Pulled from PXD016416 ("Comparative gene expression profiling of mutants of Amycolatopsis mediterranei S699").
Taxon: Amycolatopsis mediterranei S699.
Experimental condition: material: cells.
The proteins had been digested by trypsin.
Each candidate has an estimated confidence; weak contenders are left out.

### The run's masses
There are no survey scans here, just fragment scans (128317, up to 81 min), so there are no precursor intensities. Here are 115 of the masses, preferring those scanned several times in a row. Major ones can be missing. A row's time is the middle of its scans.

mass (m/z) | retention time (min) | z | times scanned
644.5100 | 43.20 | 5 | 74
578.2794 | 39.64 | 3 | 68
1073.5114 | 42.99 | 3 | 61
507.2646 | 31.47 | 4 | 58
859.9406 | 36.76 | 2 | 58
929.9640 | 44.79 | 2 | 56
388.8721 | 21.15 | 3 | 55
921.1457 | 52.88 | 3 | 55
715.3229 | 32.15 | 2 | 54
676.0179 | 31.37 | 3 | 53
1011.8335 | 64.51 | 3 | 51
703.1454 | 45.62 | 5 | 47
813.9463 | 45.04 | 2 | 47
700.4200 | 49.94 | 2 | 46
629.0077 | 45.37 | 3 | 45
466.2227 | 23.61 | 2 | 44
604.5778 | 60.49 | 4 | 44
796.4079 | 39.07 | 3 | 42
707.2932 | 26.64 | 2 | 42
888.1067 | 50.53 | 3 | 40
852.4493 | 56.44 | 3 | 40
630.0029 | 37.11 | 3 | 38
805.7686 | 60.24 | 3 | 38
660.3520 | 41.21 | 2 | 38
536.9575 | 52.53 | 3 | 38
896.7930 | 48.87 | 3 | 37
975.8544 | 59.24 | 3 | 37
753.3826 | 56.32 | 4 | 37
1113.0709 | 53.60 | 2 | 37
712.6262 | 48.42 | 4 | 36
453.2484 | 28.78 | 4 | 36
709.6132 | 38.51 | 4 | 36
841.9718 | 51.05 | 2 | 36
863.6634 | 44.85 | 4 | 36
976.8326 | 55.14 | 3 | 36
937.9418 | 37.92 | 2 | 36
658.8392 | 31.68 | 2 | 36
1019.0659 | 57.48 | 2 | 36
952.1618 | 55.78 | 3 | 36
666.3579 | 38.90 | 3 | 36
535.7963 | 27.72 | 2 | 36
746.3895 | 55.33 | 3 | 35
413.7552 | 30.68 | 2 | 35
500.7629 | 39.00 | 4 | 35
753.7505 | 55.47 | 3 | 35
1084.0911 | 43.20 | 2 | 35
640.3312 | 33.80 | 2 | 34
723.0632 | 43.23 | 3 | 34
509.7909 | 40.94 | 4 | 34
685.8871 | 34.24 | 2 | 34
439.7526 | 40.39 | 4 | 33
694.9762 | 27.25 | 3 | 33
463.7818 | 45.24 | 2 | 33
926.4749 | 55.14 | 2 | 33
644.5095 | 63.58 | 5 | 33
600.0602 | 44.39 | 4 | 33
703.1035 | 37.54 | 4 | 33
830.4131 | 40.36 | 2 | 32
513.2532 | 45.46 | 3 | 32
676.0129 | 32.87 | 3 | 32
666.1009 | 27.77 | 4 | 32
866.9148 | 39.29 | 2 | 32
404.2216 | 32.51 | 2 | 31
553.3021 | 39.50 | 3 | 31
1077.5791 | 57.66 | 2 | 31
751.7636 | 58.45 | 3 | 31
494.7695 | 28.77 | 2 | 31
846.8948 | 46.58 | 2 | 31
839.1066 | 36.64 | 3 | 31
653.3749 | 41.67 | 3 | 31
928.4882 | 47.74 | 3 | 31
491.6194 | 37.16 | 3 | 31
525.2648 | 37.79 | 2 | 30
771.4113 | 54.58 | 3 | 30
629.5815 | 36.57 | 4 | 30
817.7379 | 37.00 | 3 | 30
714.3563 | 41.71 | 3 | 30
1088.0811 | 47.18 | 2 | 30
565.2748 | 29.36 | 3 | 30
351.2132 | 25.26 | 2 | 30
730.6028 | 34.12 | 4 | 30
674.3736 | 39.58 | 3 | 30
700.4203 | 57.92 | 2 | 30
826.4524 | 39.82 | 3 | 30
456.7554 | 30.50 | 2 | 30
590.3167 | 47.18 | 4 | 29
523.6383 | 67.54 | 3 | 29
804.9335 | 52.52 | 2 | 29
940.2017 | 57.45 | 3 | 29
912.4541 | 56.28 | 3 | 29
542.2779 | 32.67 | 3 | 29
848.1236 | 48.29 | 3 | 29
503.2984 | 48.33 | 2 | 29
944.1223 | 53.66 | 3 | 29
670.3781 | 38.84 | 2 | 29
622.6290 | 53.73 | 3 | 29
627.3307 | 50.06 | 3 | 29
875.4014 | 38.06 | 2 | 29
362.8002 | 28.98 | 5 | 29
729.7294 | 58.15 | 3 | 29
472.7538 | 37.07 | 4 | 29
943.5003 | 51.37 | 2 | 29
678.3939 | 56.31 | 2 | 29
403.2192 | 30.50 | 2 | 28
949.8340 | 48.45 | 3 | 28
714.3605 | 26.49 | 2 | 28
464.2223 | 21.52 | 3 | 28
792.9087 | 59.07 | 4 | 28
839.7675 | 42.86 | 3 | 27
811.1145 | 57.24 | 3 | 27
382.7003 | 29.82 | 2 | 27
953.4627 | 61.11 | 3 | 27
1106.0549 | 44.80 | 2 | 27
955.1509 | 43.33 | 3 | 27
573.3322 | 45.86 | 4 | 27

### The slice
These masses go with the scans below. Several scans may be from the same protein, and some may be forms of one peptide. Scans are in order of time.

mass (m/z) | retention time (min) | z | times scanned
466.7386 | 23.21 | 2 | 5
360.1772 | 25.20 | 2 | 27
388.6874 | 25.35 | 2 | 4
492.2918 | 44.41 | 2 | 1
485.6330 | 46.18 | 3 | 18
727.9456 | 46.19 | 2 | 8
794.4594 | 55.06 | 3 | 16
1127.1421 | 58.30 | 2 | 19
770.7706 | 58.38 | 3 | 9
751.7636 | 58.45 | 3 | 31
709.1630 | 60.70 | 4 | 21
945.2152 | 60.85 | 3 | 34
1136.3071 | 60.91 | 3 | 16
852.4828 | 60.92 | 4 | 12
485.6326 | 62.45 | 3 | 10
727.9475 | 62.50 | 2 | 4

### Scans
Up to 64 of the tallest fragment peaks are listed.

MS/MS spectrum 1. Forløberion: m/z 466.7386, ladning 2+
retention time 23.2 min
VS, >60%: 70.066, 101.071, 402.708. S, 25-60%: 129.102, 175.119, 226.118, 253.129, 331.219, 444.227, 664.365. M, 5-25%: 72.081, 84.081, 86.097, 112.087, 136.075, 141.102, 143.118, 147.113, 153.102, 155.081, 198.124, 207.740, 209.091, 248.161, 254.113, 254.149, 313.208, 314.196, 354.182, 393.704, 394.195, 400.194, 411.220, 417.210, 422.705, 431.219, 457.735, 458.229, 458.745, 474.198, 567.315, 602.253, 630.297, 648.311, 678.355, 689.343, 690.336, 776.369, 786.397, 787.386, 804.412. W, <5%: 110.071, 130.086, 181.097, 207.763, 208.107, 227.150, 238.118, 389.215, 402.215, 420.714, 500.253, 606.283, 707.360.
Peptide matches: no peptide assigned

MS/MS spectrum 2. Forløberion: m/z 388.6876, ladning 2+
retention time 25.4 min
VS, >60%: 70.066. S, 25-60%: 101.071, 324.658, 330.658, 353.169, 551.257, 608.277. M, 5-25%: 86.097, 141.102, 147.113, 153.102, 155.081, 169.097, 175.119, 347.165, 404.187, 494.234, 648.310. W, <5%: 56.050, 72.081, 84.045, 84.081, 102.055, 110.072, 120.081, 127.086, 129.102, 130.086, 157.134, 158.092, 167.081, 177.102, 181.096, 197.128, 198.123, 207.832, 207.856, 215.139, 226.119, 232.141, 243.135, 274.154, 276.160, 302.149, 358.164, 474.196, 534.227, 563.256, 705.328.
Peptide matches:
1. APGFGD(cam)R [0.75]
Protein: Chaperonin GroEL (groEL, A0A9R0UDX7), if the peptide is right
Identified fragments: imm. P 70.066; y4 551.257; y6^2+ 353.169; y5 608.277; y1 175.119; a2 141.102; int. PG 155.081; y3 404.187; b2 169.097; y2 347.165; int. PG-CO 127.086; b3 226.119; imm. F 120.081; y6 705.328; int. PGF 302.149; a3 198.123; y1-NH3 158.092; y4-NH3 534.227

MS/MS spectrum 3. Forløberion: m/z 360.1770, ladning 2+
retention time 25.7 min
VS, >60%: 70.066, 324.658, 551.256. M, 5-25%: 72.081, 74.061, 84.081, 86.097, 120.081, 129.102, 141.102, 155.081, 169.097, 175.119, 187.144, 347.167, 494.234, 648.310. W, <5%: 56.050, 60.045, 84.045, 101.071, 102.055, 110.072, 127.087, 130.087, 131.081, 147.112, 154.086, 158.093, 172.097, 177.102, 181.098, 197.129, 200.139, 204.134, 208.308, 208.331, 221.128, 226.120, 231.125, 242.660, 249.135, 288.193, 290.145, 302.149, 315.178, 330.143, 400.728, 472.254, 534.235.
Peptide matches:
1. APGFGDR [0.99]
Protein: Chaperonin GroEL (groEL, A0A9R0UDX7)
Identified fragments: imm. P 70.066; y5 551.256; y6^2+ 324.658; a2 141.102; y1 175.119; y4 494.234; int. PG 155.081; y3 347.167; b2 169.097; imm. F 120.081; y6 648.310; int. PG-CO 127.087; y3-NH3 330.143; y5-NH3 534.235; y1-NH3 158.093; b3 226.120; int. PGF 302.149; y2 290.145

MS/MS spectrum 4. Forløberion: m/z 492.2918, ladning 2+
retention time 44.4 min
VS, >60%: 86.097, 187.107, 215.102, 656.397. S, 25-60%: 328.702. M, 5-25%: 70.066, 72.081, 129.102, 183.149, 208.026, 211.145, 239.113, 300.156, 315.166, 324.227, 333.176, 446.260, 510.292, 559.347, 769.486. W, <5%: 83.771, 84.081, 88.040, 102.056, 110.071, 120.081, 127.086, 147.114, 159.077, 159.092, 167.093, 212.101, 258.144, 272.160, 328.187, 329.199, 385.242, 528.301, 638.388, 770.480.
Peptide matches:
1. DVLPLLE(cam)K [0.90]
Protein: Chaperonin GroEL (groEL, A0A9R0UDX7)
Identified fragments: a2 187.107; y5 656.397; imm. L/I 86.097; b2 215.102; y5^2+ 328.702; y3 446.260; y2 333.176; imm. P 70.066; y6 769.486; int. PLLE(cam) 510.292; int. LP 211.145; imm. V 72.081; y4 559.347; int. LPL 324.227; int. LP-CO 183.149; int. LE(cam) 300.156; y1-H2O 129.102; y2-H2O 315.166; b3 328.187; y6^2+ 385.242; y1 147.114; int. LE(cam)-CO 272.160; y5-H2O 638.388; a1 88.040; imm. K-NH3 84.081

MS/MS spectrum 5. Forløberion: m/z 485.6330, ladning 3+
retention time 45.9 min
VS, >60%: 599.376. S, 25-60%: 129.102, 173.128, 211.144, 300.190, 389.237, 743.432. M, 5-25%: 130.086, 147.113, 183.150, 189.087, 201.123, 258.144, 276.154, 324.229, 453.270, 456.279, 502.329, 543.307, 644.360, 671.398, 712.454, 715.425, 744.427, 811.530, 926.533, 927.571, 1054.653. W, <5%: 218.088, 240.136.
Peptide matches:
1. ISTVKDVLPLLEK [0.99]
Protein: Chaperonin GroEL (groEL, A0A9R0UDX7)
Identified fragments: y5 599.376; y1-H2O 129.102; b7 743.432; y3 389.237; a2 173.128; int. LP 211.144; y5^2+ 300.190; b6 644.360; y1 147.113; int. LPL 324.229; y12^2+ 671.398; y2 276.154; b2 201.123; int. LP-CO 183.150; int. PLLE 453.270; y9 1054.653; y4 502.329; y2-H2O 258.144; y1-NH3 130.086; y6 712.454; int. KDVL 456.279; y7 811.530; int. ST 189.087

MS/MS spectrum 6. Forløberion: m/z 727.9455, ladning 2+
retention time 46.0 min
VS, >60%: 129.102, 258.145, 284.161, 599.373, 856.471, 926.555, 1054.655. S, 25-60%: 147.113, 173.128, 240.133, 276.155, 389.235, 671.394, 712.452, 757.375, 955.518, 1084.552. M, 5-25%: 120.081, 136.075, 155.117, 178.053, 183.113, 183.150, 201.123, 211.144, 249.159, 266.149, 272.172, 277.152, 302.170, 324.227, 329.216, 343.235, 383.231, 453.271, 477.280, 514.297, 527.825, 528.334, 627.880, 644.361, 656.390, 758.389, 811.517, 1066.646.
The same neutral mass as scan 5, at another charge and at about the same time. Shared peaks include that scan's y1, y2, y3, y5, y6, y7, y9 and y12^2+.
Peptide matches:
1. ISTVKDVLPLLEK [0.99]
Protein: Chaperonin GroEL (groEL, A0A9R0UDX7)
Identified fragments: y5 599.373; y1-H2O 129.102; y9 1054.655; b3-H2O 284.161; y8 926.555; y2-H2O 258.145; y1 147.113; y3 389.235; y2 276.155; y6 712.452; a2 173.128; y12^2+ 671.394; b2 201.123; y9^2+ 527.825; y11^2+ 627.880; b10 1066.646; b3 302.170; int. PLLE 453.271; int. LP 211.144; y7 811.517; b4-H2O 383.231; b6 644.361; b9^2+ 477.280; int. LPL 324.227; int. TVK 329.216; int. LP-CO 183.150; b2-H2O 183.113

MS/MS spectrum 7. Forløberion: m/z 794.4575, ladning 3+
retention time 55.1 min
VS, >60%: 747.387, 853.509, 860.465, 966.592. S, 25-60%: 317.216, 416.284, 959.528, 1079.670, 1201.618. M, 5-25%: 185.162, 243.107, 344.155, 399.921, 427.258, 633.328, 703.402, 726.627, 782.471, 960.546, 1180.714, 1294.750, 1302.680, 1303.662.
Peptide matches:
1. KAILQDIAILTGGQVISEDVGLK [0.99]
Protein: Chaperonin GroEL (groEL, A0A9R0UDX7)
Identified fragments: y8 860.465; b9 966.592; y7 747.387; b8 853.509; y9 959.528; b10 1079.670; y4 416.284; y3 317.216; int. TGGQ 344.155; b8^2+ 427.258; y13 1302.680; int. GGQ 243.107; b11 1180.714; b7 782.471; b13 1294.750; b14-NH3^2+ 703.402

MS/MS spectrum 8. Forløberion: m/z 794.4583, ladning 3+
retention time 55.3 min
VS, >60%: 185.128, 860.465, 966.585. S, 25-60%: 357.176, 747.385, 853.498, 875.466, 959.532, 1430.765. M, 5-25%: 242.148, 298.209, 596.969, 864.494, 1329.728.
Same precursor as scan 7 and at about the same time. The peaks in common include scan 7's b8, b9, y7, y8 and y9.
Peptide matches:
1. KAILQDIAILTGGQVISEDVGLK [0.60]
Protein: Chaperonin GroEL (groEL, A0A9R0UDX7), if the peptide is right
Identified fragments: y8 860.465; int. AI 185.128; b9 966.585; int. LQD 357.176; y9 959.532; b8 853.498; y7 747.385; int. LQ 242.148; int. AIL 298.209

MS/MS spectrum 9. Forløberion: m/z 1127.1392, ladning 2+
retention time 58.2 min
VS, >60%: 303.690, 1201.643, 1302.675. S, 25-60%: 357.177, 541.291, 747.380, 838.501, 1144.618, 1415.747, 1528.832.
Relative to scan 7, this peptide measures about 128.09 Da lighter. Recurring here: scan 7's y7 and y13. Moved by the same mass: that scan's b9 to 838.501 (b8 here).
Peptide matches:
1. AILQDIAILTGGQVISEDVGLK [0.90]
Protein: Chaperonin GroEL (groEL, A0A9R0UDX7)
Identified fragments: y12 1201.643; y13 1302.675; y14 1415.747; b5 541.291; y15 1528.832; y7 747.380; y11 1144.618; b8 838.501

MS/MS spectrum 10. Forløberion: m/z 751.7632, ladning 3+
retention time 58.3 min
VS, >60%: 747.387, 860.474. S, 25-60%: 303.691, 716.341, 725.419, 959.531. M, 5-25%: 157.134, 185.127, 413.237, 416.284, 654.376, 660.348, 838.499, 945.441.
Compared with scan 7, the neutral mass is about 128.08 Da lighter. Recurring here: that scan's y4, y7, y8 and y9. Moved by the same mass: that scan's b7 to 654.376 (b6 here), b8 to 725.419 (b7 here), b9 to 838.499 (b8 here).
Peptide matches:
1. AILQDIAILTGGQVISEDVGLK [0.90]
Protein: Chaperonin GroEL (groEL, A0A9R0UDX7)
Identified fragments: y8 860.474; y7 747.387; y9 959.531; b7 725.419; a2 157.134; b8 838.499; b2 185.127; y6 660.348; b6 654.376; int. DIAI 413.237; y4 416.284

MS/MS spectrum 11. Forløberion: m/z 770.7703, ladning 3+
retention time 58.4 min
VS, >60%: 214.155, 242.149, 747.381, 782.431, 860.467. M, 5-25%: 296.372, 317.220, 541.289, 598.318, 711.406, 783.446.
Peptide matches:
1. (cam)-AILQDIAILTGGQVISEDVGLK [0.40]
Protein: Chaperonin GroEL (groEL, A0A9R0UDX7), if the peptide is right
Identified fragments: a2 214.155; y8 860.467; b2 242.149; b7 782.431; y7 747.381; b5 598.318; y3 317.220; b6 711.406

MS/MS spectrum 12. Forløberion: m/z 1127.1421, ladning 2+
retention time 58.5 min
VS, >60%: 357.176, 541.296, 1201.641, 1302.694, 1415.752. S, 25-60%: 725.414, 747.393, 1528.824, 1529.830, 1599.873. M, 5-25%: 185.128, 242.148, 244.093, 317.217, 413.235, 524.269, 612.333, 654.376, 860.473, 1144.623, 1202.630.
Same neutral mass as scan 10, in a different charge state and at about the same time. The peaks in common include scan 10's b2, b6, b7, y7 and y8.
Peptide matches:
1. AILQDIAILTGGQVISEDVGLK [0.98]
Protein: Chaperonin GroEL (groEL, A0A9R0UDX7)
Identified fragments: y13 1302.694; b5 541.296; y12 1201.641; y14 1415.752; int. LQD 357.176; b7 725.414; y16 1599.873; y7 747.393; b6 654.376; y3 317.217; int. DIAI 413.235; y11 1144.623; y8 860.473; b2 185.128; b5-NH3 524.269; int. QD 244.093; int. LQ 242.148

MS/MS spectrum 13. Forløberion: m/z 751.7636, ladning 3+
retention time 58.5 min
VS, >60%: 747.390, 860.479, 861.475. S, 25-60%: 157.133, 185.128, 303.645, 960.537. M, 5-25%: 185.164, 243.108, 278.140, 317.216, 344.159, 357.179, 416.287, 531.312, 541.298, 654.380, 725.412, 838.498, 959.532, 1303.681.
The same neutral mass as scan 12, in a different charge state and at about the same time. The peaks in common include scan 12's b2, b5, b6, b7, y3, y7 and y8.
Peptide matches:
1. AILQDIAILTGGQVISEDVGLK [0.99]
Protein: Chaperonin GroEL (groEL, A0A9R0UDX7)
Identified fragments: y7 747.390; y8 860.479; a2 157.133; b2 185.128; int. LQD 357.179; b7 725.412; b5 541.298; y9 959.532; b8 838.498; y4 416.287; b6 654.380; y5 531.312; y3 317.216; int. GGQ 243.108

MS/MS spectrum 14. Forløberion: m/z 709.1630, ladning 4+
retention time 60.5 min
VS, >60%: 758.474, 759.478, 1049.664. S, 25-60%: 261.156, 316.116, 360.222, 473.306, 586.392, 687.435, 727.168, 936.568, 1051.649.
Peptide matches:
1. VIQSGKPLLIIAEDVEGEALATLIVNK [0.90]
Protein: Chaperonin GroEL (groEL, A0A9R0UDX7)
Identified fragments: y7 758.474; b10 1049.664; y4 473.306; y6 687.435; y5 586.392; y2 261.156; y3 360.222

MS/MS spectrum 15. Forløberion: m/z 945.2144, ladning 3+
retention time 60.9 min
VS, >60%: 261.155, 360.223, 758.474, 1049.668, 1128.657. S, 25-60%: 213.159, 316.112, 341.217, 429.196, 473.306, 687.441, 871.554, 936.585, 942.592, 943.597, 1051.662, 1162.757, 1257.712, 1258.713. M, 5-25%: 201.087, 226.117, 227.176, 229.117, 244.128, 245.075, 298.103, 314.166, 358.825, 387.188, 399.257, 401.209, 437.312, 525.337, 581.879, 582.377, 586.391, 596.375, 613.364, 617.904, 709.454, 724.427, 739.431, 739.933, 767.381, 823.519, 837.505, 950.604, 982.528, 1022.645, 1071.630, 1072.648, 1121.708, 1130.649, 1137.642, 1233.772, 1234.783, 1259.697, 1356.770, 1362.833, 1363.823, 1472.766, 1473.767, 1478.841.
The same neutral mass as scan 14, in a different charge state and at about the same time. Shared peaks include that scan's b10, y2, y3, y4, y5, y6 and y7.
Peptide matches:
1. VIQSGKPLLIIAEDVEGEALATLIVNK [0.99]
Protein: Chaperonin GroEL (groEL, A0A9R0UDX7)
Identified fragments: b10 1049.668; y3 360.223; y2 261.155; y11 1128.657; y7 758.474; y4 473.306; y6 687.441; b9 936.585; int. IAED 429.196; b11 1162.757; y8 871.554; y9 M+1 943.597; y9 942.592; b3 341.217; int. AED 316.112; b2 213.159; b10^2+ 525.337; b11^2+ M+1 582.377; b11^2+ 581.879; b6 613.364; y5 586.391; int. AE 201.087; b14^2+ 739.431; y2-NH3 244.128; int. VE 229.117; int. ED 245.075; int. LL 227.176; int. LATL 399.257; b13 1362.833; y13 1356.770; y10 1071.630; int. PLLI 437.312; int. AED-H2O 298.103

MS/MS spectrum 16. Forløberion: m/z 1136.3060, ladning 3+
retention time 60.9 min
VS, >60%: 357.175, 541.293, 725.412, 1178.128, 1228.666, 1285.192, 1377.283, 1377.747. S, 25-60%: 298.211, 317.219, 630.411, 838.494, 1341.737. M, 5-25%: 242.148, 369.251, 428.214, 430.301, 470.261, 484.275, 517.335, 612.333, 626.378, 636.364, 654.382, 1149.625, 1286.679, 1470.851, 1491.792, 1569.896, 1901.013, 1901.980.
Against scan 12, the neutral mass is about 1153.63 Da heavier. The peaks in common include that scan's b5, b6 and b7. Shifted by that mass: scan 12's y3 to 1470.851 (y14 here), y7 to 1901.013 (y18 here).
Peptide matches:
1. AILQDIAILTGGQVISEDVGLKLENADLSLLGK [0.90]
Protein: Chaperonin GroEL (groEL, A0A9R0UDX7)
Identified fragments: y24^2+ 1228.666; y25^2+ 1285.192; y27^2+ 1377.283; int. LQD 357.175; y23^2+ 1178.128; b7 725.412; b5 541.293; b8 838.494; y6 630.411; y26^2+ 1341.737; y3 317.219; b3 298.211; b6 654.382; int. QDIA 428.214; y14 1470.851; int. LQ 242.148; y18 1901.013; y5 517.335; y15 1569.896; y4 430.301; int. ILQD 470.261; y22^2+ 1149.625; b6-H2O 636.364

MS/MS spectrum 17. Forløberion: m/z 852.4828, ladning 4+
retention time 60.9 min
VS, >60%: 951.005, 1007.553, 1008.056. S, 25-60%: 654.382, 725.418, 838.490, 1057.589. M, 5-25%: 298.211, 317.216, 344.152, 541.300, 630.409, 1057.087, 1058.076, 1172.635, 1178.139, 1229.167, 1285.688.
The same neutral mass as scan 16, in a different charge state and at about the same time. Shared peaks include that scan's b3, b5, b6, b7, b8, y3, y6 and y23^2+.
Peptide matches:
1. AILQDIAILTGGQVISEDVGLKLENADLSLLGK [0.90]
Protein: Chaperonin GroEL (groEL, A0A9R0UDX7)
Identified fragments: y19^2+ M+1 1008.056; y19^2+ 1007.553; y18^2+ 951.005; b7 725.418; b8 838.490; b6 654.382; y23^2+ 1178.139; y6 630.409; y11 1172.635; y20^2+ 1057.087; y3 317.216; b5 541.300; b3 298.211; int. TGGQ 344.152

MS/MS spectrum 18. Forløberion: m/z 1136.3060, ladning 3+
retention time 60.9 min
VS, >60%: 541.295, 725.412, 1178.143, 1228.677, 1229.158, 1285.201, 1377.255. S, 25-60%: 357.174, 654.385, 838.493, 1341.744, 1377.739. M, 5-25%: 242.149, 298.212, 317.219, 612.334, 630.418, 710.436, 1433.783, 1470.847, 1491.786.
Same precursor as scan 16 and at about the same time. Shared peaks include that scan's y3, y6, y14, y23^2+, y24^2+, y25^2+, y26^2+ and y27^2+.
Peptide matches:
1. AILQDIAILTGGQVISEDVGLKLENADLSLLGK [0.90]
Protein: Chaperonin GroEL (groEL, A0A9R0UDX7)
Identified fragments: y24^2+ 1228.677; y23^2+ 1178.143; y25^2+ 1285.201; b5 541.295; y27^2+ 1377.255; b7 725.412; y26^2+ 1341.744; b8 838.493; int. LQD 357.174; b6 654.385; y3 317.219; y6 630.418; y14 1470.847; int. LQ 242.149; y28^2+ 1433.783; b3 298.212

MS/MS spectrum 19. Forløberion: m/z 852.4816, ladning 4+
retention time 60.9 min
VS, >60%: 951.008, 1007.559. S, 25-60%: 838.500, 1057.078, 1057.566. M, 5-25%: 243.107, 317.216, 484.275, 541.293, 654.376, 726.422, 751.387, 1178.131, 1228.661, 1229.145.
Same neutral mass as scan 16, at another charge and at about the same time. Recurring here: scan 16's b5, b6, b8, y3, y23^2+ and y24^2+.
Peptide matches:
1. AILQDIAILTGGQVISEDVGLKLENADLSLLGK [0.90]
Protein: Chaperonin GroEL (groEL, A0A9R0UDX7)
Identified fragments: y18^2+ 951.008; y20^2+ 1057.078; b8 838.500; y3 317.216; y23^2+ 1178.131; b6 654.376; b5 541.293; y24^2+ 1228.661; int. GGQ 243.107

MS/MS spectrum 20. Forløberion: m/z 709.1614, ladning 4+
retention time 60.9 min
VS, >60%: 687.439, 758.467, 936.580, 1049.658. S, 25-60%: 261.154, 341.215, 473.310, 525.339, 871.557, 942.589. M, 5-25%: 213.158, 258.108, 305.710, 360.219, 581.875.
Same neutral mass as scan 15, at another charge and at about the same time. The peaks in common include scan 15's b11^2+, y2, y3, y4, y6, y7, y8 and y9.
Peptide matches:
1. VIQSGKPLLIIAEDVEGEALATLIVNK [0.90]
Protein: Chaperonin GroEL (groEL, A0A9R0UDX7)
Identified fragments: y7 758.467; b10 1049.658; b9 936.580; y6 687.439; y2 261.154; b3 341.215; y8 871.557; b10^2+ 525.339; y9 942.589; y4 473.310; y3 360.219; int. GEA 258.108; b11^2+ 581.875; b2 213.158

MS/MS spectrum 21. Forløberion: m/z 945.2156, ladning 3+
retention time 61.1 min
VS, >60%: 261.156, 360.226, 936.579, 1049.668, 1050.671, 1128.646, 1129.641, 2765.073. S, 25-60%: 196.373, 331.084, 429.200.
The same neutral mass as scan 14, in a different charge state. The peaks in common include scan 14's b10, y2 and y3.
Peptide matches:
1. VIQSGKPLLIIAEDVEGEALATLIVNK [0.60]
Protein: Chaperonin GroEL (groEL, A0A9R0UDX7), if the peptide is right
Identified fragments: b10 M+1 1050.671; b10 1049.668; y2 261.156; y3 360.226; b9 936.579; y11 1128.646; int. IAED 429.200

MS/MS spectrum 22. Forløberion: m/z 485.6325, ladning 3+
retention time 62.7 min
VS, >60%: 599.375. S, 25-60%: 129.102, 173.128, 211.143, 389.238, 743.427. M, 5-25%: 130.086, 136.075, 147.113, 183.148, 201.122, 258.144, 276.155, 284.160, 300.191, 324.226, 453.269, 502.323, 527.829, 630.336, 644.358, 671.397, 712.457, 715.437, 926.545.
The same neutral mass as scan 6, in a different charge state, but 17 min later. Recurring here: that scan's y1, y2, y3, y5, y6, y8, y9^2+ and y12^2+.
Peptide matches:
1. ISTVKDVLPLLEK [0.99]
Protein: Chaperonin GroEL (groEL, A0A9R0UDX7)
Identified fragments: y5 599.375; b7 743.427; y1-H2O 129.102; y3 389.238; int. LP 211.143; a2 173.128; int. PLLE 453.269; y12^2+ 671.397; y5^2+ 300.191; y2 276.155; int. LP-CO 183.148; y1 147.113; y2-H2O 258.144; y8 926.545; y9^2+ 527.829; y1-NH3 130.086; y4 502.323; b2 201.122; a7 715.437; int. LPL 324.226; y6 712.457; b3-H2O 284.160; b6 644.358

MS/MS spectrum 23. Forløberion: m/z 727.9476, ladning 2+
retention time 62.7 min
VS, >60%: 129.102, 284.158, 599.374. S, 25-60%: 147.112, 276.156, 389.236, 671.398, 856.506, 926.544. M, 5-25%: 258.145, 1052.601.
Same neutral mass as scan 5, at another charge, but 17 min later. The peaks in common include that scan's y1, y2, y3, y5 and y12^2+.
Peptide matches:
1. ISTVKDVLPLLEK [0.99]
Protein: Chaperonin GroEL (groEL, A0A9R0UDX7)
Identified fragments: y5 599.374; y1-H2O 129.102; b3-H2O 284.158; y8 926.544; b8 856.506; y3 389.236; y12^2+ 671.398; y2 276.156; y1 147.112; y2-H2O 258.145

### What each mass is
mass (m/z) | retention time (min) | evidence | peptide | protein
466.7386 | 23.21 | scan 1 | unassigned | -
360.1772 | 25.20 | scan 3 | APGFGDR | groEL
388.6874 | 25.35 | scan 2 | APGFGD(cam)R (uncertain) | groEL, if the peptide is right
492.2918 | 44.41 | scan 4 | DVLPLLE(cam)K | groEL
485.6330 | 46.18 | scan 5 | ISTVKDVLPLLEK | groEL
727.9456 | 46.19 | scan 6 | ISTVKDVLPLLEK | groEL
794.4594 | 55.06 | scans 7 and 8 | KAILQDIAILTGGQVISEDVGLK | groEL
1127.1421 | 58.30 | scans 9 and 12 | AILQDIAILTGGQVISEDVGLK | groEL
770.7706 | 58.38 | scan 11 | (cam)-AILQDIAILTGGQVISEDVGLK (only a guess) | groEL, if the peptide is right
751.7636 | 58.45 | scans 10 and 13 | AILQDIAILTGGQVISEDVGLK | groEL
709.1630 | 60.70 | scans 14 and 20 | VIQSGKPLLIIAEDVEGEALATLIVNK | groEL
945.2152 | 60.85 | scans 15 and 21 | VIQSGKPLLIIAEDVEGEALATLIVNK | groEL
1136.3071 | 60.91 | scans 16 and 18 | AILQDIAILTGGQVISEDVGLKLENADLSLLGK | groEL
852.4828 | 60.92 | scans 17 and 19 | AILQDIAILTGGQVISEDVGLKLENADLSLLGK | groEL
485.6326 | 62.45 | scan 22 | ISTVKDVLPLLEK | groEL
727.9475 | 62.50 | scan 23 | ISTVKDVLPLLEK | groEL

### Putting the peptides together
- Scans 3, 4, 5, 6, 7, 9, 10, 12, 13, 14, 15, 16, 17, 18, 19, 20, 22 and 23: 7 peptides of Chaperonin GroEL (groEL, A0A9R0UDX7). These scans cover residues 225-264, 276-282 and 284-317 of its 542 residues. Scans 2, 8, 11 and 21 may belong here too.